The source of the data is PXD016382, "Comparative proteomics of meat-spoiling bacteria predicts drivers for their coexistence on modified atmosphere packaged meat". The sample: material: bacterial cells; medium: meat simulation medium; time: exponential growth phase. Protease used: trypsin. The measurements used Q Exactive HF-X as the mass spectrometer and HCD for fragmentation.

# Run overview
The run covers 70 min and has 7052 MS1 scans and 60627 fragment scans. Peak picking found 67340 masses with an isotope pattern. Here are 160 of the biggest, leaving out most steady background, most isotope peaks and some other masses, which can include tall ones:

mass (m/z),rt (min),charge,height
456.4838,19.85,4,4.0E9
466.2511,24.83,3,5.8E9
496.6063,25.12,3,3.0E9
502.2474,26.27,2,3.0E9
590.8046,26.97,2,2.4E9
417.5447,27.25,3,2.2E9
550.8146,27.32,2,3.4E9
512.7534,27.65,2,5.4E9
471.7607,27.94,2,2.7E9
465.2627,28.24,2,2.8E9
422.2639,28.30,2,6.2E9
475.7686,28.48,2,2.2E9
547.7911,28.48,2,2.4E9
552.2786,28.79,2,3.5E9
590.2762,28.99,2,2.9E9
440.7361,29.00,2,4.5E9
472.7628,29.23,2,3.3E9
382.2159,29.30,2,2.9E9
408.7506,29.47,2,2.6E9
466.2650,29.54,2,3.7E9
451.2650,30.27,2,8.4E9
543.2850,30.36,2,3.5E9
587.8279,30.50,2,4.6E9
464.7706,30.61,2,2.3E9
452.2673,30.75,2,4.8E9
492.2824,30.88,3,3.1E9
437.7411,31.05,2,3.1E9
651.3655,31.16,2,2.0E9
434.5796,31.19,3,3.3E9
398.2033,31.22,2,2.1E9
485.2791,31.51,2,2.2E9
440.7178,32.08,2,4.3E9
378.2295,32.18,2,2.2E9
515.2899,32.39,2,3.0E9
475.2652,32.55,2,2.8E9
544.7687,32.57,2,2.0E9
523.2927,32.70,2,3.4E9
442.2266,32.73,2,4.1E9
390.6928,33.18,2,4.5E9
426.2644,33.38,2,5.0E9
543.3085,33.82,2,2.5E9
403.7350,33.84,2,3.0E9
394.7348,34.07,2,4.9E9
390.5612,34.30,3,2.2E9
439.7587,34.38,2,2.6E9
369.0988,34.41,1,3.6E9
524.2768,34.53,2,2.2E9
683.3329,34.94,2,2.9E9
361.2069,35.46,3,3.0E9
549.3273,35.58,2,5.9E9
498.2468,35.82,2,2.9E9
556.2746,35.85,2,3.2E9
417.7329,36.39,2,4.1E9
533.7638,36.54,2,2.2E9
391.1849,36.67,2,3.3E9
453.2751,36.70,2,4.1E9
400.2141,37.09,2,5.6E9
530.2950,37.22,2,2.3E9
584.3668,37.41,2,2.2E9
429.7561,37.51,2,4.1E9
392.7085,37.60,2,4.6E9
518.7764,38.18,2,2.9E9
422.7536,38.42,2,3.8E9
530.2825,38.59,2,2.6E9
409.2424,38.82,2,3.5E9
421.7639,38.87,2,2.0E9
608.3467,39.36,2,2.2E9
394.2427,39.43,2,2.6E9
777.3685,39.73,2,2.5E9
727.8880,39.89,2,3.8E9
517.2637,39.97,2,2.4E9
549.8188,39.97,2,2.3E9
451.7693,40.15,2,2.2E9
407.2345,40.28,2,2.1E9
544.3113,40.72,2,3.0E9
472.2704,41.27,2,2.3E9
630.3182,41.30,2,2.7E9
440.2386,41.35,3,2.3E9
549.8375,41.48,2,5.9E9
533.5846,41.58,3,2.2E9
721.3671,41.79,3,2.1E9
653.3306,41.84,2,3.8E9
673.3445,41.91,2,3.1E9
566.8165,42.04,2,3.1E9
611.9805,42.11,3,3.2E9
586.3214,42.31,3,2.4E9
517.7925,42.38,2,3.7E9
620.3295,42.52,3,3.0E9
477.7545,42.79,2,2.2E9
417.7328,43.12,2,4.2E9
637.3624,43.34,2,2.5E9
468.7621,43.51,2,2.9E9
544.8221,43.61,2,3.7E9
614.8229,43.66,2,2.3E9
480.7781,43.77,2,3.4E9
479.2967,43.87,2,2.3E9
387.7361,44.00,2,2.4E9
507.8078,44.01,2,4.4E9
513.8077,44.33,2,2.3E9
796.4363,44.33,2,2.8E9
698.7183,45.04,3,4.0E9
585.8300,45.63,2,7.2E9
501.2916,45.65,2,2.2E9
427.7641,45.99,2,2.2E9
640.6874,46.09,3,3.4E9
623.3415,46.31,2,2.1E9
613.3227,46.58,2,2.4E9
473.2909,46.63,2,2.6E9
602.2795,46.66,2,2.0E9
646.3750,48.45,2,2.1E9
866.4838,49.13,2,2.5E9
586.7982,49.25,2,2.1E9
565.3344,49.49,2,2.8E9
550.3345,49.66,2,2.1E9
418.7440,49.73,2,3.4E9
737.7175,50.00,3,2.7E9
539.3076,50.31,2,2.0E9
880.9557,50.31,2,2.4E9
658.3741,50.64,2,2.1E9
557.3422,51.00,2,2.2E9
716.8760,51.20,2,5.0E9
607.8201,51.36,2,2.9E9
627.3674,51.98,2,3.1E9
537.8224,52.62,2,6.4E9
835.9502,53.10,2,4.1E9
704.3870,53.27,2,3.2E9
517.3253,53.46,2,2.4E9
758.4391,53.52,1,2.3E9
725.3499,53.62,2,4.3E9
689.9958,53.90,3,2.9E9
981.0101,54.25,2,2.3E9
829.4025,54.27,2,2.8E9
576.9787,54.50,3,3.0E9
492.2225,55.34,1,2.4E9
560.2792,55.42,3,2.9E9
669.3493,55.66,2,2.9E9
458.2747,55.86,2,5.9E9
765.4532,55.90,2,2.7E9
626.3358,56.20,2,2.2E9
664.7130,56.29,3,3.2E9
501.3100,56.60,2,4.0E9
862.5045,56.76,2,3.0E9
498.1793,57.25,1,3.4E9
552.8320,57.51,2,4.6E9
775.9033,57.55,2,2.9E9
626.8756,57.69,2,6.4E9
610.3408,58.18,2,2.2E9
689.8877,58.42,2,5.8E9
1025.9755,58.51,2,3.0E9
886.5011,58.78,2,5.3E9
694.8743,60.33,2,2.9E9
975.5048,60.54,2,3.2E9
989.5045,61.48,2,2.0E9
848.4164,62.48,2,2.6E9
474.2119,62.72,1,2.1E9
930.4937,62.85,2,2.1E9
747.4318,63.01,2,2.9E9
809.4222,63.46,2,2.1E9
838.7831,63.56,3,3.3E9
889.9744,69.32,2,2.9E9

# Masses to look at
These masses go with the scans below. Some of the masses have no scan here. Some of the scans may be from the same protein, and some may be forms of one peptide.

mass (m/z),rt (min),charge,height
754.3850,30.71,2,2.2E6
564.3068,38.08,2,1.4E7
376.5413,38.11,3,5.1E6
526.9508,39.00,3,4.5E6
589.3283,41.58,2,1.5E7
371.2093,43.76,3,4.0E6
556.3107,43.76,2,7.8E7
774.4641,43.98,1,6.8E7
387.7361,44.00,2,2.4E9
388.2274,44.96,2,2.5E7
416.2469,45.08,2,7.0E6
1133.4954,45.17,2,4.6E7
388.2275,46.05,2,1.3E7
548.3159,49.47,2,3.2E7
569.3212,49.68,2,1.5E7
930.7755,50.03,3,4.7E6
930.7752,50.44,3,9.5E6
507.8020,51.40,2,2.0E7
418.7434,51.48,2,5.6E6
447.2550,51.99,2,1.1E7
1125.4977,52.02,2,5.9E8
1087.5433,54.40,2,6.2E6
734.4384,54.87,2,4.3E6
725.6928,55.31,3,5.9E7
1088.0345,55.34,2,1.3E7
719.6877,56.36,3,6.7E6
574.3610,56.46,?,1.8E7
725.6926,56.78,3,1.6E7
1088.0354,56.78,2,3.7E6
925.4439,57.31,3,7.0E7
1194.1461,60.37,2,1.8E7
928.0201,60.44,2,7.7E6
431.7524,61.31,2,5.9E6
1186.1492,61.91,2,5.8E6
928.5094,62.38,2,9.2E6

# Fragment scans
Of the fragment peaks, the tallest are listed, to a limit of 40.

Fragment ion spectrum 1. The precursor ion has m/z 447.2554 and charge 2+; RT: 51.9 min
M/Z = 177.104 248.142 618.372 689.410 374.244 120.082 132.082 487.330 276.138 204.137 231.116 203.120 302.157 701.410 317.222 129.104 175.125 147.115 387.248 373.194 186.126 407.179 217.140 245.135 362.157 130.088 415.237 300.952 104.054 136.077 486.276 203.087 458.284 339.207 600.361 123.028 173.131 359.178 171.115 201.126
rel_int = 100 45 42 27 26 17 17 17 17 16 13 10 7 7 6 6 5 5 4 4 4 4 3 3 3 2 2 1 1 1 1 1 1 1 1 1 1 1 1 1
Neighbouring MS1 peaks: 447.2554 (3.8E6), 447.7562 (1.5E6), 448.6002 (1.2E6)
Ions assigned: [(147.115, "y1"), (204.137, "y2"), (317.222, "y3"), (374.244, "y4"), (487.330, "y5"), (618.372, "y6"), (689.410, "y7"), (276.138, "b2"), (407.179, "b3"), (129.104, "y1-H2O"), (130.088, "y1-NH3"), (186.126, "y2-H2O"), (177.104, "a1"), (248.142, "a2"), (171.115, "internal IG"), (203.087, "internal AM"), (217.140, "internal MI-CO"), (245.135, "internal MI"), (302.157, "internal MIG"), (373.194, "internal AMIG"), (104.054, "imm(M)"), (120.082, "imm(F)")]
Shortlist:
* [+57.0215]-FAMIGLGK (prob. 80%)
Source protein: Decarboxylating 6-phosphogluconate dehydrogenase (gnd, A0AB35G114), if the peptide is right

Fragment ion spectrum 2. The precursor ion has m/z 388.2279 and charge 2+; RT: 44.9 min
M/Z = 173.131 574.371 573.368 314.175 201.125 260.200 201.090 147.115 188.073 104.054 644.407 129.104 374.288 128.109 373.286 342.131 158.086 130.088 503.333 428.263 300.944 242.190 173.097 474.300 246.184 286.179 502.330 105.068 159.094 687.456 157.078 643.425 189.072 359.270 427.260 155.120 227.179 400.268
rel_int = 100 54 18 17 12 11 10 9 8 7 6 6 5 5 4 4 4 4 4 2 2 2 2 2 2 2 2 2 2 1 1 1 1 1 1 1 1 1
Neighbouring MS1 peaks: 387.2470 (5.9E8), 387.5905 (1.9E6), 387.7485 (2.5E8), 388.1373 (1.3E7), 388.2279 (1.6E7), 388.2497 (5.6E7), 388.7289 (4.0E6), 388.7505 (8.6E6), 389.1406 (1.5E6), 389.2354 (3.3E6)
Ions assigned: [(147.115, "y1"), (246.184, "y2"), (359.270, "y3"), (474.300, "y4"), (644.407, "y6"), (189.072, "b2"), (129.104, "y1-H2O"), (130.088, "y1-NH3"), (104.054, "imm(M)")]
Shortlist:
* MGLN[+0.9840]LVK (prob. 90%)
Source protein: Decarboxylating 6-phosphogluconate dehydrogenase (gnd, A0AB35G114)

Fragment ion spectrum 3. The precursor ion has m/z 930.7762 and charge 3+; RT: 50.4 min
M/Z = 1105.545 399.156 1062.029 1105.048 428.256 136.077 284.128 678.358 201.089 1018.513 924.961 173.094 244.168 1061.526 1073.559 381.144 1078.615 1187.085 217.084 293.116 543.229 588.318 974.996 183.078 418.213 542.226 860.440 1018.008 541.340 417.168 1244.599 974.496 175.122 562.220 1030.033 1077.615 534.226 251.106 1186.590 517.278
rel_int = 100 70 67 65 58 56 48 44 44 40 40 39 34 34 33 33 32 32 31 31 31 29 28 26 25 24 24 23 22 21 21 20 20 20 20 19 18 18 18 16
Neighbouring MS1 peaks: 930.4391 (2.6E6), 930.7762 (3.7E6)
Ions assigned: [(244.168, "y2"), (428.256, "y4"), (541.340, "y5"), (860.440, "y16²⁺"), (924.961, "y17²⁺"), (974.496, "y18²⁺"), (1018.008, "y19²⁺"), (1061.526, "y20²⁺"), (1105.048, "y21²⁺"), (1186.590, "y22²⁺"), (201.089, "b2"), (417.168, "b4"), (183.078, "b2-H2O"), (284.128, "b3-H2O"), (399.156, "b4-H2O"), (562.220, "b5-H2O"), (173.094, "a2"), (217.084, "internal TD"), (251.106, "internal YS"), (136.077, "imm(Y)"), (974.996, "y18²⁺ iso1"), (1018.513, "y19²⁺ iso1"), (1062.029, "y20²⁺ iso1"), (1105.545, "y21²⁺ iso1"), (1187.085, "y22²⁺ iso1")]
Shortlist:
* EATDYSSSVESASDIDDM[+15.9949]LSKLPSPK with an M+2 precursor (prob. 90%)
Source protein: Decarboxylating 6-phosphogluconate dehydrogenase (gnd, A0AB35G114)

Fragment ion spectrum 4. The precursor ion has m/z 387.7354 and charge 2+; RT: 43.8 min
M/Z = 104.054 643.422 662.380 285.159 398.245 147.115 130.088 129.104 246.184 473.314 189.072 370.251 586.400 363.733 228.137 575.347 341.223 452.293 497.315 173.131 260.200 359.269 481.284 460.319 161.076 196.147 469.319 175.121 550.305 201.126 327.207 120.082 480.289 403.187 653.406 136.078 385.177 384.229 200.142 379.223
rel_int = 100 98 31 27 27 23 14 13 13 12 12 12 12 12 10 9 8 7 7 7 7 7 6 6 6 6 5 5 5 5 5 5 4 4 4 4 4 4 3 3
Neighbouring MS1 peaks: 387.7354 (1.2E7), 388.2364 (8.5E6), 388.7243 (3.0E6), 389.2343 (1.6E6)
Against scan 2, this peptide measures about 0.98 Da lighter. The peaks in common include that scan's b2, y1, y2 and y3. Moved by the same mass: that scan's y4 to 473.314, y6 to 643.422.
Ions assigned: [(147.115, "y1"), (246.184, "y2"), (359.269, "y3"), (473.314, "y4"), (586.400, "y5"), (643.422, "y6"), (189.072, "b2"), (129.104, "y1-H2O"), (130.088, "y1-NH3"), (161.076, "a2"), (379.223, "precursor-NH3²⁺"), (200.142, "internal LN-CO"), (228.137, "internal LN"), (285.159, "internal GLN"), (327.207, "internal NLV"), (341.223, "internal LNL"), (398.245, "internal GLNL"), (104.054, "imm(M)")]
Shortlist:
* MGLNLVK (prob. 99%)
Source protein: Decarboxylating 6-phosphogluconate dehydrogenase (gnd, A0AB35G114)

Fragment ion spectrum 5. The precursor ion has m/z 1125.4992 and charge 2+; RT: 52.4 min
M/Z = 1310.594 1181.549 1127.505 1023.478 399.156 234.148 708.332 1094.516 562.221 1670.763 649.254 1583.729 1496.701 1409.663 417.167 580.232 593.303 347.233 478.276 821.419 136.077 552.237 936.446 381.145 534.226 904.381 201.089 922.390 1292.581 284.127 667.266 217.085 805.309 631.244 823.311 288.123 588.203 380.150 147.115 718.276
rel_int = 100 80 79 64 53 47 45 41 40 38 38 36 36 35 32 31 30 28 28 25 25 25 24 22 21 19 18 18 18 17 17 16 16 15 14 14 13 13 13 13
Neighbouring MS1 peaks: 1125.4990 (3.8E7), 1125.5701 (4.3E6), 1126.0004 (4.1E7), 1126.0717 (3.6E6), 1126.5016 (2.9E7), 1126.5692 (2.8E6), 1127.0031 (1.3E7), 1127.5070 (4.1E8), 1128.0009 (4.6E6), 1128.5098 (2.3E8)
Ions assigned: [(147.115, "y1"), (234.148, "y2"), (347.233, "y3"), (478.276, "y4"), (593.303, "y5"), (708.332, "y6"), (821.419, "y7"), (936.446, "y8"), (1023.478, "y9"), (1094.516, "y10"), (1181.549, "y11"), (1310.594, "y12"), (1409.663, "y13"), (1496.701, "y14"), (1583.729, "y15"), (1670.763, "y16"), (201.089, "b2"), (417.167, "b4"), (580.232, "b5"), (667.266, "b6"), (1292.581, "y12-H2O"), (284.127, "b3-H2O"), (399.156, "b4-H2O"), (562.221, "b5-H2O"), (649.254, "b6-H2O"), (922.390, "b9-H2O"), (552.237, "a5"), (217.085, "internal TD"), (288.123, "internal ATD"), (380.150, "internal TDY"), (136.077, "imm(Y)")]
Shortlist:
* EATDYSSSVESASDIDDMLSK (prob. 99%)
Source protein: Decarboxylating 6-phosphogluconate dehydrogenase (gnd, A0AB35G114)

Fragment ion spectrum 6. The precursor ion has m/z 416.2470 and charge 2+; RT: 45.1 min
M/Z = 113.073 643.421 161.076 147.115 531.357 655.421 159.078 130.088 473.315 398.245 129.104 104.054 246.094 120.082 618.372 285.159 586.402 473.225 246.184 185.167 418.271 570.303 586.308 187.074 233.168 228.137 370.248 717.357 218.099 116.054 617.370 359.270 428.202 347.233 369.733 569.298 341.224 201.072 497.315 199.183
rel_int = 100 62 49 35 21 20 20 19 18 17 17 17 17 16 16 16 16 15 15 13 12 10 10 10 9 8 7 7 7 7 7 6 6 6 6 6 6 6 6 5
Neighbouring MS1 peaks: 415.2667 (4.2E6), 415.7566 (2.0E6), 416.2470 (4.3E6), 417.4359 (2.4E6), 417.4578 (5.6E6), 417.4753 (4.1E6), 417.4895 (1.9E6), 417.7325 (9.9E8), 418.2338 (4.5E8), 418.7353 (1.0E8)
Relative to scan 4, the neutral mass is about 57.02 Da heavier. Shared peaks include scan 4's y1, y2, y3, y4, y5 and y6. Shifted by that mass: scan 4's b2 to 246.094.
Ions assigned: [(147.115, "y1"), (246.184, "y2"), (359.270, "y3"), (473.315, "y4"), (586.402, "y5"), (643.421, "y6"), (246.094, "b2"), (473.225, "b4"), (586.308, "b5"), (129.104, "y1-H2O"), (130.088, "y1-NH3"), (161.076, "a1"), (218.099, "a2"), (228.137, "internal LN"), (285.159, "internal GLN"), (341.224, "internal LNL"), (398.245, "internal GLNL"), (104.054, "imm(M)")]
Shortlist:
* [+57.0215]-MGLNLVK (prob. 85%)
Source protein: Decarboxylating 6-phosphogluconate dehydrogenase (gnd, A0AB35G114)

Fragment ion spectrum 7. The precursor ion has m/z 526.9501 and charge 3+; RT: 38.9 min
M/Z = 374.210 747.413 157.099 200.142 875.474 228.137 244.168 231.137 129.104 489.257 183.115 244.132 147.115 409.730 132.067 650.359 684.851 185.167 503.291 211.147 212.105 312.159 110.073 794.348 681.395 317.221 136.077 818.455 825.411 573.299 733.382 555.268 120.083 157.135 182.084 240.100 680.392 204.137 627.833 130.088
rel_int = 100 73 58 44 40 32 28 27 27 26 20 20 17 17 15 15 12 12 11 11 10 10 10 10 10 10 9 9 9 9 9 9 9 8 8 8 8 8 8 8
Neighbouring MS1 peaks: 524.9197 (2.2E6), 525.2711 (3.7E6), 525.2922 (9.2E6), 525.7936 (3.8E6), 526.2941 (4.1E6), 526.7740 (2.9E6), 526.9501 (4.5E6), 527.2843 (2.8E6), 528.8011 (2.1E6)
Ions assigned: [(147.115, "y1"), (244.168, "y2"), (627.833, "y11²⁺"), (684.851, "y12²⁺"), (733.382, "y13²⁺"), (489.257, "y13³⁺"), (211.147, "b2"), (129.104, "y1-H2O"), (130.088, "y1-NH3"), (110.073, "imm(H)"), (120.083, "imm(F)"), (136.077, "imm(Y)")]
Shortlist:
* IPNAQGGFHYHLPK (prob. 90%)
Source protein: Arginine repressor (argR, A0ABS7V6H2)

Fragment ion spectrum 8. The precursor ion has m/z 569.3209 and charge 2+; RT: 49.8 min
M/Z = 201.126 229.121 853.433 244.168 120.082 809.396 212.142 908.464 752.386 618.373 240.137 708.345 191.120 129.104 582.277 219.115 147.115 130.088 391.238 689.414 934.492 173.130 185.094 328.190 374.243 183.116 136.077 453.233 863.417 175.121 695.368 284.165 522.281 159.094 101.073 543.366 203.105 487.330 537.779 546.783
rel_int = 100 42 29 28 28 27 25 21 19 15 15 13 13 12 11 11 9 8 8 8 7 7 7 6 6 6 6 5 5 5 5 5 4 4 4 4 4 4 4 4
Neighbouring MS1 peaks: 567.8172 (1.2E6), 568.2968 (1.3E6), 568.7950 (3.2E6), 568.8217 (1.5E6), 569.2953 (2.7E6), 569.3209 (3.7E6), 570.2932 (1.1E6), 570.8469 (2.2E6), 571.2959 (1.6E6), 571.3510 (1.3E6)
Ions assigned: [(147.115, "y1"), (374.243, "y4"), (487.330, "y5"), (244.168, "y5²⁺"), (618.373, "y6"), (689.414, "y7"), (934.492, "b8"), (129.104, "y1-H2O"), (130.088, "y1-NH3"), (120.082, "imm(F)")]
Shortlist:
* [+42.0106]-MKFAMIGLGK (prob. 95%)
Source protein: Decarboxylating 6-phosphogluconate dehydrogenase (gnd, A0AB35G114)
Probable co-eluting peptide: DIVTGEMFPK [z=2] - b2 229.121, b3 328.190, y3 391.238, y4 522.281, y6 708.345, y7 809.396, y8 908.464

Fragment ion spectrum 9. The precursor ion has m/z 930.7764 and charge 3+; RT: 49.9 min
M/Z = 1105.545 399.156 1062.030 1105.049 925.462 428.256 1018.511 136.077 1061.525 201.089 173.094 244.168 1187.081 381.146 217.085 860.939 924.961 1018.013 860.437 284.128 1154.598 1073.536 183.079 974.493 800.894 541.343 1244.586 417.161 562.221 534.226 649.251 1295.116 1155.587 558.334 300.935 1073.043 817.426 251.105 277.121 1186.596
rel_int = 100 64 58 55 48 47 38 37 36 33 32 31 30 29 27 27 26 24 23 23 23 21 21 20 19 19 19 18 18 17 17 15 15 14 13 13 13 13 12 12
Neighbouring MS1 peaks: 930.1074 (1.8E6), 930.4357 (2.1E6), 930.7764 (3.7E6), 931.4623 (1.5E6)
Ions assigned: [(244.168, "y2"), (428.256, "y4"), (541.343, "y5"), (860.437, "y16²⁺"), (924.961, "y17²⁺"), (974.493, "y18²⁺"), (1018.013, "y19²⁺"), (1061.525, "y20²⁺"), (1105.049, "y21²⁺"), (201.089, "b2"), (417.161, "b4"), (1073.043, "y21-CH4SO²⁺"), (183.079, "b2-H2O"), (284.128, "b3-H2O"), (399.156, "b4-H2O"), (562.221, "b5-H2O"), (649.251, "b6-H2O"), (173.094, "a2"), (217.085, "internal TD"), (251.105, "internal YS"), (136.077, "imm(Y)"), (860.939, "y16²⁺ iso1"), (925.462, "y17²⁺ iso1"), (1018.511, "y19²⁺ iso1"), (1062.030, "y20²⁺ iso1"), (1073.536, "y21-CH4SO²⁺ iso1"), (1105.545, "y21²⁺ iso1")]
Shortlist:
* EATDYSSSVESASDIDDM[+15.9949]LSKLPSPK with an M+2 precursor (prob. 90%)
Source protein: Decarboxylating 6-phosphogluconate dehydrogenase (gnd, A0AB35G114)

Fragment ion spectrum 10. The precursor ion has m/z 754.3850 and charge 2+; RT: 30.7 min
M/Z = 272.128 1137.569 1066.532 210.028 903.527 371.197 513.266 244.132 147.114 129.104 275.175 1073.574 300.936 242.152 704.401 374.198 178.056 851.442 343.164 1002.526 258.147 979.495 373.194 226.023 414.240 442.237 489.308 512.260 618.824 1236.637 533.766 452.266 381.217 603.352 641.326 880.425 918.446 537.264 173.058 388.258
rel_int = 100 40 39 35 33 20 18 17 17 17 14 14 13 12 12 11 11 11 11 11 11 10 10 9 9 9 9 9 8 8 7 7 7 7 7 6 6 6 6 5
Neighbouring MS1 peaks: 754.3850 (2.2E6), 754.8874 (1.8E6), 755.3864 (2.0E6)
Ions assigned: [(147.114, "y1"), (275.175, "y2"), (388.258, "y3"), (489.308, "y4"), (603.352, "y5"), (704.401, "y6"), (851.442, "y7"), (979.495, "y8"), (1066.532, "y9"), (533.766, "y9²⁺"), (1137.569, "y10"), (1236.637, "y11"), (618.824, "y11²⁺"), (173.058, "b2"), (272.128, "b3"), (371.197, "b4"), (442.237, "b5"), (129.104, "y1-H2O"), (258.147, "y2-NH3"), (1002.526, "y9-CH4SO"), (1073.574, "y10-CH4SO"), (244.132, "a3"), (414.240, "a5"), (242.152, "internal IQ")]
Shortlist:
* DGVVASQM[+15.9949]TNTIQK (prob. 99%)
Source protein: Arginine repressor (argR, A0ABS7V6H2)

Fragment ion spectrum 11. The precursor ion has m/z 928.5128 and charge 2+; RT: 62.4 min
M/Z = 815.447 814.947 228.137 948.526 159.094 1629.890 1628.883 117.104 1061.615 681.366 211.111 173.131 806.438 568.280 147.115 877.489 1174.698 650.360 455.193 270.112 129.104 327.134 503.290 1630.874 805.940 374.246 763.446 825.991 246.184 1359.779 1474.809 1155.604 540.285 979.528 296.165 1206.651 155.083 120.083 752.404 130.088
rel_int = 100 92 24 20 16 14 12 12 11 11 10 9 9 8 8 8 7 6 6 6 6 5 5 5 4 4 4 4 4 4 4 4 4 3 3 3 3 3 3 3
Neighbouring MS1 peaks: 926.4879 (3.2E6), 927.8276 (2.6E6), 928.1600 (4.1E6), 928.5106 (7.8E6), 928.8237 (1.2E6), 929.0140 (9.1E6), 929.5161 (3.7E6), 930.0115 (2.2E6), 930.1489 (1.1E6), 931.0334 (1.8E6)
Ions assigned: [(147.115, "y1"), (246.184, "y2"), (374.246, "y3"), (503.290, "y4"), (650.360, "y5"), (763.446, "y6"), (877.489, "y7"), (948.526, "y8"), (1061.615, "y9"), (1174.698, "y10"), (1359.779, "y12"), (1474.809, "y13"), (1628.883, "y15"), (814.947, "y15²⁺"), (228.137, "b2"), (979.528, "b10"), (129.104, "y1-H2O"), (130.088, "y1-NH3"), (805.940, "y15-H2O²⁺"), (806.438, "y15-NH3²⁺"), (211.111, "b2-NH3"), (155.083, "internal PG"), (270.112, "internal PGN[+0.9840]"), (327.134, "internal PGN[+0.9840]G"), (455.193, "internal PGN[+0.9840]GQ"), (568.280, "internal PGN[+0.9840]GQL"), (120.083, "imm(F)"), (815.447, "y15²⁺ iso1"), (1629.890, "y15 iso1")]
Shortlist:
* VQPGN[+0.9840]GQLIANLFEQVK (prob. 99%)
Source protein: Arginine repressor (argR, A0ABS7V6H2)

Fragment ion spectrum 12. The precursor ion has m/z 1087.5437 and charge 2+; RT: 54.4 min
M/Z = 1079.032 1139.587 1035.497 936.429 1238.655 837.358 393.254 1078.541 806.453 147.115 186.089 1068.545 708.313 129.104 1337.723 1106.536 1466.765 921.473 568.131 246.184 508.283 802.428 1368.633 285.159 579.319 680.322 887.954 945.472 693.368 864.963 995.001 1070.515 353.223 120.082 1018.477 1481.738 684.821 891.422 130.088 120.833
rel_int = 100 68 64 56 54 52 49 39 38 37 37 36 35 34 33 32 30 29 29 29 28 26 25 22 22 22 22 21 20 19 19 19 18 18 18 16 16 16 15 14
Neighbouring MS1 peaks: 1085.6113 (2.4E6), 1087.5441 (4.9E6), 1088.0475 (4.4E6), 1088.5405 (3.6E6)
Ions assigned: [(147.115, "y1"), (246.184, "y2"), (393.254, "y3"), (508.283, "y4"), (579.319, "y5"), (693.368, "y6"), (806.453, "y7"), (921.473, "y8"), (1068.545, "y9"), (1139.587, "y10"), (1238.655, "y11"), (1337.723, "y12"), (1466.765, "y13"), (887.954, "y16²⁺"), (945.472, "y17²⁺"), (995.001, "y18²⁺"), (186.089, "b2"), (285.159, "b3"), (708.313, "b7"), (837.358, "b8"), (936.429, "b9"), (1035.497, "b10"), (1106.536, "b11"), (1368.633, "b13"), (684.821, "b13²⁺"), (891.422, "b17²⁺"), (129.104, "y1-H2O"), (130.088, "y1-NH3"), (1018.477, "b10-NH3"), (680.322, "a7"), (1078.541, "precursor-H2O²⁺"), (1079.032, "precursor-NH3²⁺"), (120.082, "imm(F)")]
Shortlist:
* NAVDNGHEVVAFDLNADFVK (prob. 99%)
Source protein: Decarboxylating 6-phosphogluconate dehydrogenase (gnd, A0AB35G114)

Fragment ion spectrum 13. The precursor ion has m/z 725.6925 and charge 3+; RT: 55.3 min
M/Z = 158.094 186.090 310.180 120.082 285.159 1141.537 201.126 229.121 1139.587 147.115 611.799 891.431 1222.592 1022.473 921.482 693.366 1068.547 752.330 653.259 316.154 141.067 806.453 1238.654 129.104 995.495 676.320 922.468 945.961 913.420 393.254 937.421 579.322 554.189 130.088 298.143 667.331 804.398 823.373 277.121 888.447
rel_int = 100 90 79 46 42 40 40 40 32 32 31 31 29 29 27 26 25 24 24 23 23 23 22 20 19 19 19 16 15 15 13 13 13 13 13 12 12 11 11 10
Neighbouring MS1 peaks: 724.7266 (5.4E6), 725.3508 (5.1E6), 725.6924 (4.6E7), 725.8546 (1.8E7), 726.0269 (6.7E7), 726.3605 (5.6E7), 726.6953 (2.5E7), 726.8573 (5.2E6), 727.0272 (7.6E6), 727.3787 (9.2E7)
Against scan 12, this peptide measures about 0.98 Da heavier. Recurring here: that scan's y3, y5, y6, y7, y8, y9, y10 and y11. Shifted by that mass, divided by the ion's charge: scan 12's b9 to 937.421, y16²⁺ to 888.447, y17²⁺ to 945.961, y18²⁺ to 995.495.
Ions assigned: [(147.115, "y1"), (393.254, "y3"), (579.322, "y5"), (693.366, "y6"), (806.453, "y7"), (921.482, "y8"), (1068.547, "y9"), (1139.587, "y10"), (1238.654, "y11"), (888.447, "y16²⁺"), (945.961, "y17²⁺"), (995.495, "y18²⁺"), (186.090, "b2"), (285.159, "b3"), (937.421, "b9"), (129.104, "y1-H2O"), (130.088, "y1-NH3"), (158.094, "a2"), (201.126, "internal EV-CO"), (229.121, "internal EV"), (120.082, "imm(F)")]
Shortlist:
* NAVDN[+0.9840]GHEVVAFDLNADFVK (prob. 95%)
Source protein: Decarboxylating 6-phosphogluconate dehydrogenase (gnd, A0AB35G114)

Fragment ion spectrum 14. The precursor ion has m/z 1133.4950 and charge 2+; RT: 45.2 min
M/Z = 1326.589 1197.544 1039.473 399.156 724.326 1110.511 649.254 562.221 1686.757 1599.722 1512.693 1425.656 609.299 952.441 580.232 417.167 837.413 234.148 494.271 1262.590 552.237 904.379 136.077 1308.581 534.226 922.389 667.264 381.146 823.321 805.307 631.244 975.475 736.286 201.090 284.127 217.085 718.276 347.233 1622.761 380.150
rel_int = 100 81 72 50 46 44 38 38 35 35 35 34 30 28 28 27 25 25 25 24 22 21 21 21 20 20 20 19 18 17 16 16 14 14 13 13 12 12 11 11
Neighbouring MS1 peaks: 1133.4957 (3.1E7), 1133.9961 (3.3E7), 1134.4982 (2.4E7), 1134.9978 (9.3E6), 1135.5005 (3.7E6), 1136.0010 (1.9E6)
Compared with scan 5, this peptide measures about 15.99 Da heavier. Shared peaks include scan 5's b2, b4, b5, b6, y2 and y3. Shifted by that mass: scan 5's y4 to 494.271, y5 to 609.299, y6 to 724.326, y7 to 837.413, y8 to 952.441.
Ions assigned: [(234.148, "y2"), (347.233, "y3"), (494.271, "y4"), (609.299, "y5"), (724.326, "y6"), (837.413, "y7"), (952.441, "y8"), (1039.473, "y9"), (1110.511, "y10"), (1197.544, "y11"), (1326.589, "y12"), (1425.656, "y13"), (1512.693, "y14"), (1599.722, "y15"), (1686.757, "y16"), (201.090, "b2"), (417.167, "b4"), (580.232, "b5"), (667.264, "b6"), (975.475, "y9-CH4SO"), (1262.590, "y12-CH4SO"), (1308.581, "y12-H2O"), (1622.761, "y16-CH4SO"), (284.127, "b3-H2O"), (399.156, "b4-H2O"), (562.221, "b5-H2O"), (649.254, "b6-H2O"), (736.286, "b7-H2O"), (823.321, "b8-H2O"), (922.389, "b9-H2O"), (552.237, "a5"), (217.085, "internal TD"), (380.150, "internal TDY"), (136.077, "imm(Y)")]
Shortlist:
* EATDYSSSVESASDIDDM[+15.9949]LSK (prob. 99%)
Source protein: Decarboxylating 6-phosphogluconate dehydrogenase (gnd, A0AB35G114)

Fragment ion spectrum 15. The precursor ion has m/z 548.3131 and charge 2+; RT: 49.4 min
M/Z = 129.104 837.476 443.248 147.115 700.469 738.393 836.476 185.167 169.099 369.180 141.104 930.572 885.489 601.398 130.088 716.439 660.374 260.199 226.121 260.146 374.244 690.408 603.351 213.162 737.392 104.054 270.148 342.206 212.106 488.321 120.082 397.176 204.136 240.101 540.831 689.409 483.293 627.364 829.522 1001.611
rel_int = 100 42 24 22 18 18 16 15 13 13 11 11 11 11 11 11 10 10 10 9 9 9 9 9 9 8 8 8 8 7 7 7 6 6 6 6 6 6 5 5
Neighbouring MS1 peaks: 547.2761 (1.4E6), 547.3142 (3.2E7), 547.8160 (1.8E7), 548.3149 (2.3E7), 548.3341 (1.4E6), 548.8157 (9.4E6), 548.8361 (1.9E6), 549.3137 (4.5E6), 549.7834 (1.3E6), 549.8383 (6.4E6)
Relative to scan 8, this peptide measures about 42.02 Da lighter. Recurring here: that scan's y1, y4 and y7.
Ions assigned: [(147.115, "y1"), (204.136, "y2"), (374.244, "y4"), (689.409, "y7"), (836.476, "y8"), (260.146, "b2"), (129.104, "y1-H2O"), (130.088, "y1-NH3"), (104.054, "imm(M)"), (120.082, "imm(F)")]
Shortlist:
* MKFAMIGLGK (prob. 99%)
Source protein: Decarboxylating 6-phosphogluconate dehydrogenase (gnd, A0AB35G114)

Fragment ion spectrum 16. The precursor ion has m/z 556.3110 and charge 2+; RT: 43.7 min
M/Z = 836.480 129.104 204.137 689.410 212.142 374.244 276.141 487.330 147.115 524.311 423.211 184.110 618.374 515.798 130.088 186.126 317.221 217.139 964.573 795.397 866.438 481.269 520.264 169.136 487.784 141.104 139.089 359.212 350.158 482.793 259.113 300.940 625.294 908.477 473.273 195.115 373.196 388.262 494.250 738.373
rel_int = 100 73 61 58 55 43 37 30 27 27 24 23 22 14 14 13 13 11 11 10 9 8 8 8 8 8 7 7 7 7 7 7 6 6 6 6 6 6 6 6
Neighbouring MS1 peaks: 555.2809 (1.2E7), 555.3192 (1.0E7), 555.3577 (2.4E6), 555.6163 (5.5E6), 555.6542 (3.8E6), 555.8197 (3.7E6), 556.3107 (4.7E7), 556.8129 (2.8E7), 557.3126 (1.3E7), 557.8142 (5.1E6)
Against scan 15, this peptide measures about 16.00 Da heavier. The peaks in common include scan 15's y1, y2, y4, y7 and y8. Shifted by that mass: that scan's b2 to 276.141.
Ions assigned: [(147.115, "y1"), (204.137, "y2"), (317.221, "y3"), (374.244, "y4"), (487.330, "y5"), (618.374, "y6"), (689.410, "y7"), (836.480, "y8"), (964.573, "y9"), (482.793, "y9²⁺"), (276.141, "b2"), (423.211, "b3"), (494.250, "b4"), (625.294, "b5"), (738.373, "b6"), (795.397, "b7"), (908.477, "b8"), (129.104, "y1-H2O"), (130.088, "y1-NH3"), (186.126, "y2-H2O"), (212.142, "b2-CH4SO"), (259.113, "b2-NH3"), (359.212, "b3-CH4SO"), (524.311, "precursor-CH4SO²⁺"), (350.158, "internal FAM"), (373.196, "internal AMIG")]
Shortlist:
* M[+15.9949]KFAMIGLGK (prob. 99%)
Source protein: Decarboxylating 6-phosphogluconate dehydrogenase (gnd, A0AB35G114)

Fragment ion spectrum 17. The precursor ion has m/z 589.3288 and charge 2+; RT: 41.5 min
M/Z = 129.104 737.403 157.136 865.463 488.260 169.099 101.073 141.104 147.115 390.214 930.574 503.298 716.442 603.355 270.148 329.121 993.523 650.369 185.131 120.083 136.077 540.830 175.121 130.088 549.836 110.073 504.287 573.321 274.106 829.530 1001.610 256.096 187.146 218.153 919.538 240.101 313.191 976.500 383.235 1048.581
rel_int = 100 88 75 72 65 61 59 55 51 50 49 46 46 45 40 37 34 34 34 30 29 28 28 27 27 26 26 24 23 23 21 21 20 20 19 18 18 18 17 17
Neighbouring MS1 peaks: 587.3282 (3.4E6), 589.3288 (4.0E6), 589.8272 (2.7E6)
Ions assigned: [(175.121, "y1"), (390.214, "y3"), (503.298, "y4"), (650.369, "y5"), (737.403, "y6"), (865.463, "y7"), (993.523, "y8"), (185.131, "b2"), (313.191, "b3"), (976.500, "y8-NH3"), (488.260, "y8-H2O²⁺"), (157.136, "a2"), (101.073, "imm(Q)"), (120.083, "imm(F)")]
Shortlist:
* ALQQSFLSQR (prob. 99%)
Source protein: Arginine repressor (argR, A0ABS7V6H2)

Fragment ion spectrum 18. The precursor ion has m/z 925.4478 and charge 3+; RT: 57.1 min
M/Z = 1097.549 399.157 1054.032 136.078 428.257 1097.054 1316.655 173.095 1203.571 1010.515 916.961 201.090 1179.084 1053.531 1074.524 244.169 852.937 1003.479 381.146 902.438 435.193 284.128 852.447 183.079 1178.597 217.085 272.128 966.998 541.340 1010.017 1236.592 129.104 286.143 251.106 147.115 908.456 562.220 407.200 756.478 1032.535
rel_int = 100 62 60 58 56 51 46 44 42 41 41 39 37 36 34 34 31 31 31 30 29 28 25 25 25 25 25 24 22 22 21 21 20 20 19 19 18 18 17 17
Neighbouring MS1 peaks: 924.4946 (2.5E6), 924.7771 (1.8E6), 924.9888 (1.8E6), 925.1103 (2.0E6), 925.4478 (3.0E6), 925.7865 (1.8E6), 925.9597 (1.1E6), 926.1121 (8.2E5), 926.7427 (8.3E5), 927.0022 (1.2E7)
Ions assigned: [(147.115, "y1"), (244.169, "y2"), (428.257, "y4"), (541.340, "y5"), (756.478, "y7"), (852.447, "y16²⁺"), (916.961, "y17²⁺"), (1010.017, "y19²⁺"), (1053.531, "y20²⁺"), (1097.054, "y21²⁺"), (201.090, "b2"), (129.104, "y1-H2O"), (908.456, "y17-NH3²⁺"), (183.079, "b2-H2O"), (284.128, "b3-H2O"), (399.157, "b4-H2O"), (562.220, "b5-H2O"), (173.095, "a2"), (217.085, "internal TD"), (251.106, "internal YS"), (136.078, "imm(Y)"), (1010.515, "y19²⁺ iso1"), (1054.032, "y20²⁺ iso1"), (1097.549, "y21²⁺ iso1")]
Shortlist:
* EATDYSSSVESASDIDDMLSKLPSPK with an M+2 precursor (prob. 90%)
Source protein: Decarboxylating 6-phosphogluconate dehydrogenase (gnd, A0AB35G114)

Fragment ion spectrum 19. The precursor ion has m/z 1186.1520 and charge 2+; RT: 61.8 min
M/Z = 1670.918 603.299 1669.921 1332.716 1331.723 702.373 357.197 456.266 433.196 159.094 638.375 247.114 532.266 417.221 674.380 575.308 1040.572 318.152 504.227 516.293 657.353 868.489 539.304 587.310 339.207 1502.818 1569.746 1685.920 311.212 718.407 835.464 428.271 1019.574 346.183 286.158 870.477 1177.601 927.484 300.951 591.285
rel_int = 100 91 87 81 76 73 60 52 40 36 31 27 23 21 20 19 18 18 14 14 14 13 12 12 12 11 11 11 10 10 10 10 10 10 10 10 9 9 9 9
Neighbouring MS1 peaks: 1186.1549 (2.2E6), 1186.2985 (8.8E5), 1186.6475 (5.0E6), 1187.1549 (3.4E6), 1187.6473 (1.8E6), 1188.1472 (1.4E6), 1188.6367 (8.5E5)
Ions assigned: [(718.407, "y6"), (1019.574, "y9"), (1331.723, "y12"), (1669.921, "y16"), (835.464, "y16²⁺"), (357.197, "b3"), (456.266, "b4"), (603.299, "b5"), (702.373, "b6"), (927.484, "b9"), (1040.572, "b10"), (657.353, "y12-H2O²⁺"), (539.304, "b5-CH4SO"), (638.375, "b6-CH4SO"), (428.271, "a4"), (575.308, "a5"), (674.380, "a6"), (247.114, "internal VM[+15.9949]"), (286.158, "internal VW"), (339.207, "internal PAGI"), (346.183, "internal VM[+15.9949]V"), (433.196, "internal WVM[+15.9949]"), (532.266, "internal VWVM[+15.9949]"), (159.094, "imm(W)"), (1332.716, "y12 iso1"), (1670.918, "y16 iso1")]
Shortlist:
* AVWVM[+15.9949]VPAGIPTNSTIDTLIEK (prob. 90%)
Source protein: Decarboxylating 6-phosphogluconate dehydrogenase (gnd, A0AB35G114)

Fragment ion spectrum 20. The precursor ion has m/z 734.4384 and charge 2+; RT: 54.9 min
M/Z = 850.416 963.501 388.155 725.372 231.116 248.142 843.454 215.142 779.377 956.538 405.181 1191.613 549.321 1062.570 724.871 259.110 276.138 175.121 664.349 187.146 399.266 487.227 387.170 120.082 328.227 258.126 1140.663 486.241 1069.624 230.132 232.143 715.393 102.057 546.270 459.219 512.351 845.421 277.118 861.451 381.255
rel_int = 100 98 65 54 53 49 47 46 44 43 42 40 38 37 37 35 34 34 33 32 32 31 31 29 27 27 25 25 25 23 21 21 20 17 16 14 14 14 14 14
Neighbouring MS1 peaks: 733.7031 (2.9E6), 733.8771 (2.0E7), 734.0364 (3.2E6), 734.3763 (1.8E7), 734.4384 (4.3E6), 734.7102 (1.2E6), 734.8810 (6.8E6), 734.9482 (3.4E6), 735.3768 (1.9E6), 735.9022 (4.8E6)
Ions assigned: [(175.121, "y1"), (232.143, "y2"), (715.393, "y6"), (843.454, "y7"), (956.538, "y8"), (1069.624, "y9"), (1140.663, "y10"), (215.142, "b2"), (328.227, "b3"), (399.266, "b4"), (512.351, "b5"), (381.255, "b4-H2O"), (187.146, "a2")]
Shortlist:
* TLLALIQQQQVGR (prob. 90%)
Source protein: Arginine repressor (argR, A0ABS7V6H2)

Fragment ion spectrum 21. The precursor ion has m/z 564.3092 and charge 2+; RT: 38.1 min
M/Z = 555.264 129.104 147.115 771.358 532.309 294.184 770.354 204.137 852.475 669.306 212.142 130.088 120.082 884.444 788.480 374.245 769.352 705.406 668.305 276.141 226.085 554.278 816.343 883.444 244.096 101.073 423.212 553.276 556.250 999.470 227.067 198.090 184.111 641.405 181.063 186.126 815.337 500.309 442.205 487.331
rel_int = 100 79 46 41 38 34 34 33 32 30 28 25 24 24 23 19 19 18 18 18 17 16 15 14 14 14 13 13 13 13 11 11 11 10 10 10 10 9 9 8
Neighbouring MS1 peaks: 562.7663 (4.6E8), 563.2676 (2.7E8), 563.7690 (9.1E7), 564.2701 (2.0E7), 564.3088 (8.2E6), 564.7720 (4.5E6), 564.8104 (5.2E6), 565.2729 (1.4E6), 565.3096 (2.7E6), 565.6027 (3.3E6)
Compared with scan 16, the neutral mass is about 16.00 Da heavier. Recurring here: scan 16's b2, b3, y1, y2, y4 and y5. Shifted by that mass: scan 16's y7 to 705.406, y8 to 852.475.
Ions assigned: [(147.115, "y1"), (204.137, "y2"), (374.245, "y4"), (487.331, "y5"), (705.406, "y7"), (852.475, "y8"), (276.141, "b2"), (423.212, "b3"), (129.104, "y1-H2O"), (130.088, "y1-NH3"), (186.126, "y2-H2O"), (641.405, "y7-CH4SO"), (788.480, "y8-CH4SO"), (212.142, "b2-CH4SO"), (532.309, "precursor-CH4SO²⁺"), (120.082, "imm(F)")]
Shortlist:
* M[+15.9949]KFAM[+15.9949]IGLGK (prob. 99%)
Source protein: Decarboxylating 6-phosphogluconate dehydrogenase (gnd, A0AB35G114)

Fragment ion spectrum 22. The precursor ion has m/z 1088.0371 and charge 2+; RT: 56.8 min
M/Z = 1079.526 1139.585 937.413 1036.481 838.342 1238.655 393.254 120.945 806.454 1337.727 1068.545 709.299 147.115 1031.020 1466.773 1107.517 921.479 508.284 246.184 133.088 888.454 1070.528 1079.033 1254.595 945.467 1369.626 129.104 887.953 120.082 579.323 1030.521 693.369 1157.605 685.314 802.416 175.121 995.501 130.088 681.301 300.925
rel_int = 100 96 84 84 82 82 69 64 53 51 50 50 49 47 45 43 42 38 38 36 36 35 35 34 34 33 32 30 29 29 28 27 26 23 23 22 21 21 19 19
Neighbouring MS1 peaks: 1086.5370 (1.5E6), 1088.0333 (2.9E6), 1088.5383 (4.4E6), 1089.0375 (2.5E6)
The same neutral mass as scan 13, at another charge. A modification may sit on another residue here, which would move the fragments between the two sites. Recurring here: that scan's y3, y5, y6, y7, y8, y9, y10 and y11.
Ions assigned: [(147.115, "y1"), (246.184, "y2"), (393.254, "y3"), (508.284, "y4"), (579.323, "y5"), (693.369, "y6"), (806.454, "y7"), (921.479, "y8"), (1068.545, "y9"), (1139.585, "y10"), (1238.655, "y11"), (1337.727, "y12"), (1466.773, "y13"), (802.416, "y14²⁺"), (887.953, "y16²⁺"), (945.467, "y17²⁺"), (1030.521, "y19²⁺"), (709.299, "b7"), (838.342, "b8"), (937.413, "b9"), (1036.481, "b10"), (1107.517, "b11"), (1254.595, "b12"), (1369.626, "b13"), (685.314, "b13²⁺"), (129.104, "y1-H2O"), (130.088, "y1-NH3"), (681.301, "a7"), (1079.033, "precursor-H2O²⁺"), (1079.526, "precursor-NH3²⁺"), (120.082, "imm(F)"), (888.454, "y16²⁺ iso1"), (1031.020, "y19²⁺ iso1")]
Shortlist:
* N[+0.9840]AVDNGHEVVAFDLNADFVK (prob. 98%)
Source protein: Decarboxylating 6-phosphogluconate dehydrogenase (gnd, A0AB35G114)

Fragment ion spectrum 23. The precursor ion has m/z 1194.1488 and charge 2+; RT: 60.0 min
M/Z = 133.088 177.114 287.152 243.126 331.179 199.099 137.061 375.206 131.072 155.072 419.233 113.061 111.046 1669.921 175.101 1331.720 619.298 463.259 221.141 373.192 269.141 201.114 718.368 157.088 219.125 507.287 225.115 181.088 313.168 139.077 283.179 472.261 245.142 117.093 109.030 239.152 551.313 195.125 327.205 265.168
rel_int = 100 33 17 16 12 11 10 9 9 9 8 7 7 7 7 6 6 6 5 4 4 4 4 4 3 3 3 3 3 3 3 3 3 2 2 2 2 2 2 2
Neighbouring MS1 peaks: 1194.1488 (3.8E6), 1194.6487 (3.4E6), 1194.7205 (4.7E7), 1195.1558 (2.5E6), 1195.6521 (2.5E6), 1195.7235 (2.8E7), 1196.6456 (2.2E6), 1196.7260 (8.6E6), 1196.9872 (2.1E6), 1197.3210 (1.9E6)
Ions assigned: [(1331.720, "y12"), (1669.921, "y16"), (373.192, "b3"), (472.261, "b4"), (619.298, "b5"), (718.368, "b6")]
Shortlist:
* AVW[+15.9949]VM[+15.9949]VPAGIPTNSTIDTLIEK (prob. 40%)
Source protein: Decarboxylating 6-phosphogluconate dehydrogenase (gnd, A0AB35G114), if the peptide is right

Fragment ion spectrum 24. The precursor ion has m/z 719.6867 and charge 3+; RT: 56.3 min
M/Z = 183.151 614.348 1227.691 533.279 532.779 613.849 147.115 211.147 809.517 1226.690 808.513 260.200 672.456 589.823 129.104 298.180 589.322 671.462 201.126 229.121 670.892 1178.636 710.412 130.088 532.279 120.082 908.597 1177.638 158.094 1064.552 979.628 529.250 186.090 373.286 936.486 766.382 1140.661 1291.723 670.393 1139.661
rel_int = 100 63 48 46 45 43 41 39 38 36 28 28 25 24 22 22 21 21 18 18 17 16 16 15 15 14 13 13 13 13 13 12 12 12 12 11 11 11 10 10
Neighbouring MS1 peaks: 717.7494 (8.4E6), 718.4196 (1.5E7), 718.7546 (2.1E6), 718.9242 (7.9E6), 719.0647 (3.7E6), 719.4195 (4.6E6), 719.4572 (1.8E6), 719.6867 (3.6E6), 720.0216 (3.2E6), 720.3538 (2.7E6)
Ions assigned: no ion series assigned
Shortlist: not identified

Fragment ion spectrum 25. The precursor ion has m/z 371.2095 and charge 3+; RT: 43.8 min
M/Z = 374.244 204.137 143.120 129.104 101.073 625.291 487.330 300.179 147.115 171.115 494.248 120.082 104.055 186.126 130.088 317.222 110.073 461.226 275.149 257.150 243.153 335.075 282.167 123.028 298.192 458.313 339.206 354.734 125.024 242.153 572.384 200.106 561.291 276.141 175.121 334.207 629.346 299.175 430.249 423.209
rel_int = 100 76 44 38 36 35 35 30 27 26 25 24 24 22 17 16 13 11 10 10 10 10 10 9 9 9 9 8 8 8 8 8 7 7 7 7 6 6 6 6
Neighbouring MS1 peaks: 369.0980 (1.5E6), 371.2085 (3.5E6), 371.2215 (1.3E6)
The same neutral mass as scan 16, in a different charge state and at about the same time. Shared peaks include that scan's b3, b4, b5, y1, y2, y3, y4 and y5.
Ions assigned: [(147.115, "y1"), (204.137, "y2"), (317.222, "y3"), (374.244, "y4"), (487.330, "y5"), (276.141, "b2"), (423.209, "b3"), (494.248, "b4"), (625.291, "b5"), (129.104, "y1-H2O"), (130.088, "y1-NH3"), (186.126, "y2-H2O"), (430.249, "b4-CH4SO"), (561.291, "b5-CH4SO"), (143.120, "internal IG-CO"), (171.115, "internal IG"), (104.055, "imm(M)"), (120.082, "imm(F)")]
Shortlist:
* M[+15.9949]KFAMIGLGK (prob. 99%)
Source protein: Decarboxylating 6-phosphogluconate dehydrogenase (gnd, A0AB35G114)

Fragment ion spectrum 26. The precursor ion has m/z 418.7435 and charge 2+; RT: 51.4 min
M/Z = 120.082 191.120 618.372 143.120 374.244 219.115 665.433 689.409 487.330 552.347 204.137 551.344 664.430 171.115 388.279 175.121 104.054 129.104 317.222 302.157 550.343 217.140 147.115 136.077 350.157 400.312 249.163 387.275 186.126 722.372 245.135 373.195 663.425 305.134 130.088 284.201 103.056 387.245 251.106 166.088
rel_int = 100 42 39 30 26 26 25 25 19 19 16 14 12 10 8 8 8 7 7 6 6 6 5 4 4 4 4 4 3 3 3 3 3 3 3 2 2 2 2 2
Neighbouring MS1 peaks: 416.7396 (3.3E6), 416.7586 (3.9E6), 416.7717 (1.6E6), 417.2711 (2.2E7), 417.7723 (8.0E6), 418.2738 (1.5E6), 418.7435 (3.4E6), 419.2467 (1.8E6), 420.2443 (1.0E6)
Relative to scan 15, the neutral mass is about 259.14 Da lighter. The peaks in common include that scan's y1, y2, y4 and y7.
Ions assigned: [(147.115, "y1"), (204.137, "y2"), (317.222, "y3"), (374.244, "y4"), (487.330, "y5"), (618.372, "y6"), (689.409, "y7"), (219.115, "b2"), (350.157, "b3"), (129.104, "y1-H2O"), (130.088, "y1-NH3"), (186.126, "y2-H2O"), (191.120, "a2"), (143.120, "internal IG-CO"), (171.115, "internal IG"), (217.140, "internal MI-CO"), (245.135, "internal MI"), (284.201, "internal IGL"), (302.157, "internal MIG"), (373.195, "internal AMIG"), (104.054, "imm(M)"), (120.082, "imm(F)")]
Shortlist:
* FAMIGLGK (prob. 99%)
Source protein: Decarboxylating 6-phosphogluconate dehydrogenase (gnd, A0AB35G114)

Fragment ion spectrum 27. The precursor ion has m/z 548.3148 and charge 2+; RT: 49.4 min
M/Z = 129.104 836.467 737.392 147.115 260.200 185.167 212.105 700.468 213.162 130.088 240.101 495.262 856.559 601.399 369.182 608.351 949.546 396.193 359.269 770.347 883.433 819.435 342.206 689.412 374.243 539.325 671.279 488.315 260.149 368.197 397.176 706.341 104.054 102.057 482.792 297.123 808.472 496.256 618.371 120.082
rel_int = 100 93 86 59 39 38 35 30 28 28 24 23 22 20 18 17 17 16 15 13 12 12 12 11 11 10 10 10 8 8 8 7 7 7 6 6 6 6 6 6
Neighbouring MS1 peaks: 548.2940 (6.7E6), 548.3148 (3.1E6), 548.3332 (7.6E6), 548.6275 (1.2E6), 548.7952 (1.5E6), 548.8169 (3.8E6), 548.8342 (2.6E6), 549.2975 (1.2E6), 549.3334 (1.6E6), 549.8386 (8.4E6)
The same precursor as scan 15 and at about the same time. Shared peaks include that scan's b2, y1, y4 and y7.
Ions assigned: [(147.115, "y1"), (374.243, "y4"), (618.371, "y6"), (689.412, "y7"), (482.792, "y9²⁺"), (260.149, "b2"), (129.104, "y1-H2O"), (130.088, "y1-NH3"), (104.054, "imm(M)"), (120.082, "imm(F)")]
Shortlist:
* MKFAMIGLGK (prob. 99%)
Source protein: Decarboxylating 6-phosphogluconate dehydrogenase (gnd, A0AB35G114)

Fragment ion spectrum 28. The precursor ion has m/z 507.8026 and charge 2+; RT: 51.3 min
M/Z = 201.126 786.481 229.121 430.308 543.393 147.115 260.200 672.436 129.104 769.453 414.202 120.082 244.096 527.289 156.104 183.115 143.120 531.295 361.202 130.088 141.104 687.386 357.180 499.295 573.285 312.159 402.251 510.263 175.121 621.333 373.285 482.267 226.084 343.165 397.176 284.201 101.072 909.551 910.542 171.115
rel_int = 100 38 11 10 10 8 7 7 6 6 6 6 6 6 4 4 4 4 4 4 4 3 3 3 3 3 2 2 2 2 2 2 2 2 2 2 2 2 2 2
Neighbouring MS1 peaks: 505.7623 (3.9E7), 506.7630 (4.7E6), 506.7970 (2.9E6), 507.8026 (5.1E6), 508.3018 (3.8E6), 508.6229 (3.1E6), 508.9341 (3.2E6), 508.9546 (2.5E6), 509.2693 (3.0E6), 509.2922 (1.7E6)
Ions assigned: [(147.115, "y1"), (260.200, "y2"), (373.285, "y3"), (430.308, "y4"), (543.393, "y5"), (672.436, "y6"), (786.481, "y7"), (229.121, "b2"), (343.165, "b3"), (129.104, "y1-H2O"), (130.088, "y1-NH3"), (769.453, "y7-NH3"), (201.126, "a2"), (143.120, "internal LG-CO"), (171.115, "internal LG"), (226.084, "internal NE-H2O"), (244.096, "internal NE"), (284.201, "internal LGL"), (357.180, "internal INE"), (414.202, "internal NELG")]
Shortlist:
* DINELGLIK (prob. 99%)
Source protein: Arginine repressor (argR, A0ABS7V6H2)

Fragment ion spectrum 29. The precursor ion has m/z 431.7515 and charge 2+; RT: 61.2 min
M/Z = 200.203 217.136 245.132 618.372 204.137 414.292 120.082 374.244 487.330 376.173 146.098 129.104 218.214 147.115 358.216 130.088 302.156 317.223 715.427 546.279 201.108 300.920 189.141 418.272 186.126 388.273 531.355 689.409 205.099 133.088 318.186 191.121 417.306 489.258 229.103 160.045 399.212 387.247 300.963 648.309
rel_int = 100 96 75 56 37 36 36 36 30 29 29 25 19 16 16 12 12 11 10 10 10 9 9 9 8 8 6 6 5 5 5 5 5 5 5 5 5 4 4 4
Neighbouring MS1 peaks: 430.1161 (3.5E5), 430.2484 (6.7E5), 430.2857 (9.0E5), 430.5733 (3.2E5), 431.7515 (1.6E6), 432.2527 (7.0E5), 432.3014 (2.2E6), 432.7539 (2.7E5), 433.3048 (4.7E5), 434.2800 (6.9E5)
Compared with scan 26, this peptide measures about 26.02 Da heavier. Shared peaks include scan 26's y1, y2, y3, y4, y5, y6 and y7. Moved by the same mass: scan 26's b2 to 245.132, b3 to 376.173.
Ions assigned: [(147.115, "y1"), (204.137, "y2"), (317.223, "y3"), (374.244, "y4"), (487.330, "y5"), (618.372, "y6"), (689.409, "y7"), (245.132, "b2"), (376.173, "b3"), (489.258, "b4"), (546.279, "b5"), (129.104, "y1-H2O"), (130.088, "y1-NH3"), (186.126, "y2-H2O"), (146.098, "a1"), (217.136, "a2"), (302.156, "internal MIG"), (120.082, "imm(F)")]
Shortlist:
* [+26.0157]-FAMIGLGK (prob. 85%)
Source protein: Decarboxylating 6-phosphogluconate dehydrogenase (gnd, A0AB35G114)

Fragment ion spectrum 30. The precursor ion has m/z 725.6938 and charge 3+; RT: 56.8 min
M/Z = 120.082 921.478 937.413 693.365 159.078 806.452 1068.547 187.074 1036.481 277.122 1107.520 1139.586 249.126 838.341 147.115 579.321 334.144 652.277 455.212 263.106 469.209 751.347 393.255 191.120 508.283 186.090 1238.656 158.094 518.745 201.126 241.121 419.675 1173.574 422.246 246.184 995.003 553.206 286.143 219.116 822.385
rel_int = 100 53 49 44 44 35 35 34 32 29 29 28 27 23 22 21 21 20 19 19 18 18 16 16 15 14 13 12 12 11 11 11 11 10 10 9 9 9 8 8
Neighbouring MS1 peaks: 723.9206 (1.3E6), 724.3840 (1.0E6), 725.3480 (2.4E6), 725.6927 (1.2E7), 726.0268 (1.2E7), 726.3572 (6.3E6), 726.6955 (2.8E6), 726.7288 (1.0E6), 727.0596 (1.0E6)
The same neutral mass as scan 22, at another charge and at about the same time. The peaks in common include scan 22's y4, y5, y6, y7, y8, y9, y10 and y11.
Ions assigned: [(147.115, "y1"), (246.184, "y2"), (393.255, "y3"), (508.283, "y4"), (579.321, "y5"), (693.365, "y6"), (806.452, "y7"), (921.478, "y8"), (1068.547, "y9"), (1139.586, "y10"), (1238.656, "y11"), (995.003, "y18²⁺"), (187.074, "b2"), (286.143, "b3"), (838.341, "b8"), (419.675, "b8²⁺"), (937.413, "b9"), (469.209, "b9²⁺"), (1036.481, "b10"), (518.745, "b10²⁺"), (1107.520, "b11"), (159.078, "a2"), (158.094, "internal NA-CO"), (186.090, "internal NA"), (191.120, "internal AF-CO"), (219.116, "internal AF"), (263.106, "internal FD"), (334.144, "internal AFD"), (120.082, "imm(F)")]
Shortlist:
* N[+0.9840]AVDNGHEVVAFDLNADFVK (prob. 90%)
Source protein: Decarboxylating 6-phosphogluconate dehydrogenase (gnd, A0AB35G114)

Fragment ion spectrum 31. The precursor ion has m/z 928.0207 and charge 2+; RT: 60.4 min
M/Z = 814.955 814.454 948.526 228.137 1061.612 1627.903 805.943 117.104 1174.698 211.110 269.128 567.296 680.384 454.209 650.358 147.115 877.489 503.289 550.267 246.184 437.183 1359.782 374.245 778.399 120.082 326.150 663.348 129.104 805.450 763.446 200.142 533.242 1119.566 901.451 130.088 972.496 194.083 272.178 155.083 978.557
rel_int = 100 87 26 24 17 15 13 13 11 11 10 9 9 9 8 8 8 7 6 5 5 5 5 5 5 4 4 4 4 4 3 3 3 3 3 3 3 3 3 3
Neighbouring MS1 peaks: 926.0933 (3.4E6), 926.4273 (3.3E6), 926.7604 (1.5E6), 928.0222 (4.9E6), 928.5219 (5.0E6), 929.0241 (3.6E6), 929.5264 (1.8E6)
Relative to scan 11, this peptide measures about 0.98 Da lighter. Recurring here: scan 11's y4, y5, y6, y7, y8, y9, y10 and y12. Moved by the same mass, divided by the ion's charge: that scan's b10 to 978.557, y15 to 1627.903, y15²⁺ to 814.454.
Ions assigned: [(147.115, "y1"), (246.184, "y2"), (374.245, "y3"), (503.289, "y4"), (650.358, "y5"), (763.446, "y6"), (877.489, "y7"), (948.526, "y8"), (1061.612, "y9"), (1174.698, "y10"), (1359.782, "y12"), (1627.903, "y15"), (814.454, "y15²⁺"), (228.137, "b2"), (978.557, "b10"), (129.104, "y1-H2O"), (130.088, "y1-NH3"), (805.450, "y15-H2O²⁺"), (805.943, "y15-NH3²⁺"), (211.110, "b2-NH3"), (200.142, "a2"), (155.083, "internal PG"), (269.128, "internal PGN"), (326.150, "internal PGNG"), (454.209, "internal PGNGQ"), (567.296, "internal PGNGQL"), (120.082, "imm(F)"), (814.955, "y15²⁺ iso1")]
Shortlist:
* VQPGNGQLIANLFEQVK (prob. 99%)
Source protein: Arginine repressor (argR, A0ABS7V6H2)

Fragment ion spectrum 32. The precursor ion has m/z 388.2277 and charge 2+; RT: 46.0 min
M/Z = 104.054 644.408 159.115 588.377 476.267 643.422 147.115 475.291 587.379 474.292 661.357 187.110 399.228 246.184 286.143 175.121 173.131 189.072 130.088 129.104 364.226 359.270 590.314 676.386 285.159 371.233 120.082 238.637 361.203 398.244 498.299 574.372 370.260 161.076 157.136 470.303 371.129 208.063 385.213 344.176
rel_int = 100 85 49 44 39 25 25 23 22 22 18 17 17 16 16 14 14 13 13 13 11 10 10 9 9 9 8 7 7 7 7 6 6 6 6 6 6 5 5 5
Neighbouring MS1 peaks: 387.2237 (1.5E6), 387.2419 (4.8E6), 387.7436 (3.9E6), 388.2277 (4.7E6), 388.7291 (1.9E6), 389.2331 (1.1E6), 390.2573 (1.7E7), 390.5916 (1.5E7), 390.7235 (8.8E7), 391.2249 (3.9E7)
Same precursor as scan 2. The peaks in common include that scan's b2, y1, y2, y3 and y6.
Ions assigned: [(147.115, "y1"), (246.184, "y2"), (359.270, "y3"), (587.379, "y5"), (644.408, "y6"), (189.072, "b2"), (129.104, "y1-H2O"), (130.088, "y1-NH3"), (161.076, "a2"), (286.143, "internal GLN[+0.9840]"), (399.228, "internal GLN[+0.9840]L"), (104.054, "imm(M)")]
Shortlist:
* MGLN[+0.9840]LVK (prob. 99%)
Source protein: Decarboxylating 6-phosphogluconate dehydrogenase (gnd, A0AB35G114)

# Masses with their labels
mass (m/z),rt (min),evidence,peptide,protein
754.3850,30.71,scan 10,DGVVASQM[+15.9949]TNTIQK,argR
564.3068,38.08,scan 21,M[+15.9949]KFAM[+15.9949]IGLGK,gnd
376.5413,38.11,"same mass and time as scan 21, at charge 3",M[+15.9949]KFAM[+15.9949]IGLGK,gnd
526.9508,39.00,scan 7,IPNAQGGFHYHLPK,argR
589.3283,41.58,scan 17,ALQQSFLSQR,argR
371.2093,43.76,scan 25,M[+15.9949]KFAMIGLGK,gnd
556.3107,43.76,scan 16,M[+15.9949]KFAMIGLGK,gnd
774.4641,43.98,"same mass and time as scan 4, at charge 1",MGLNLVK,gnd
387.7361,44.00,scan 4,MGLNLVK,gnd
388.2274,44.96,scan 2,MGLN[+0.9840]LVK,gnd
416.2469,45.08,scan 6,[+57.0215]-MGLNLVK,gnd
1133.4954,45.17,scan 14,EATDYSSSVESASDIDDM[+15.9949]LSK,gnd
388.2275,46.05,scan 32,MGLN[+0.9840]LVK,gnd
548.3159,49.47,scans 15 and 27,MKFAMIGLGK,gnd
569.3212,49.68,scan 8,[+42.0106]-MKFAMIGLGK,gnd
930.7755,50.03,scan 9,EATDYSSSVESASDIDDM[+15.9949]LSKLPSPK with an M+2 precursor,gnd
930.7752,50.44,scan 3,EATDYSSSVESASDIDDM[+15.9949]LSKLPSPK with an M+2 precursor,gnd
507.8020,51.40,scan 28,DINELGLIK,argR
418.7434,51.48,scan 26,FAMIGLGK,gnd
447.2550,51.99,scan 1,[+57.0215]-FAMIGLGK (uncertain),"gnd, if the peptide is right"
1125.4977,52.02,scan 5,EATDYSSSVESASDIDDMLSK,gnd
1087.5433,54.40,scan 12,NAVDNGHEVVAFDLNADFVK,gnd
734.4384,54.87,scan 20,TLLALIQQQQVGR,argR
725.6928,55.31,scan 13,NAVDN[+0.9840]GHEVVAFDLNADFVK,gnd
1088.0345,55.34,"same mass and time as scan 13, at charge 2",NAVDN[+0.9840]GHEVVAFDLNADFVK,gnd
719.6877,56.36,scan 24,not assigned,-
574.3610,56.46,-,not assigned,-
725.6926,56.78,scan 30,N[+0.9840]AVDNGHEVVAFDLNADFVK,gnd
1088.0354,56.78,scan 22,N[+0.9840]AVDNGHEVVAFDLNADFVK,gnd
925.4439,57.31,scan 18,EATDYSSSVESASDIDDMLSKLPSPK with an M+2 precursor,gnd
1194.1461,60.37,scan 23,AVW[+15.9949]VM[+15.9949]VPAGIPTNSTIDTLIEK (only a guess),"gnd, if the peptide is right"
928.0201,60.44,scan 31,VQPGNGQLIANLFEQVK,argR
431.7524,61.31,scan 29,[+26.0157]-FAMIGLGK,gnd
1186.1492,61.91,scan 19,AVWVM[+15.9949]VPAGIPTNSTIDTLIEK,gnd
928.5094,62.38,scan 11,VQPGN[+0.9840]GQLIANLFEQVK,argR

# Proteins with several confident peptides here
- Scans 2, 3, 4, 5, 6, 8, 9, 12, 13, 14, 15, 16, 18, 19, 21, 22, 25, 26, 27, 29, 30 and 32: 7 peptides of Decarboxylating 6-phosphogluconate dehydrogenase (gnd, A0AB35G114). These scans cover residues 1-85 of its 302 residues. Scans 1 and 23 may belong here too.
- Scans 7, 10, 11, 17, 20, 28 and 31: 6 peptides of Arginine repressor (argR, A0ABS7V6H2). These scans cover residues 9-21, 44-66, 79-88, 98-114 and 134-147 of its 151 residues.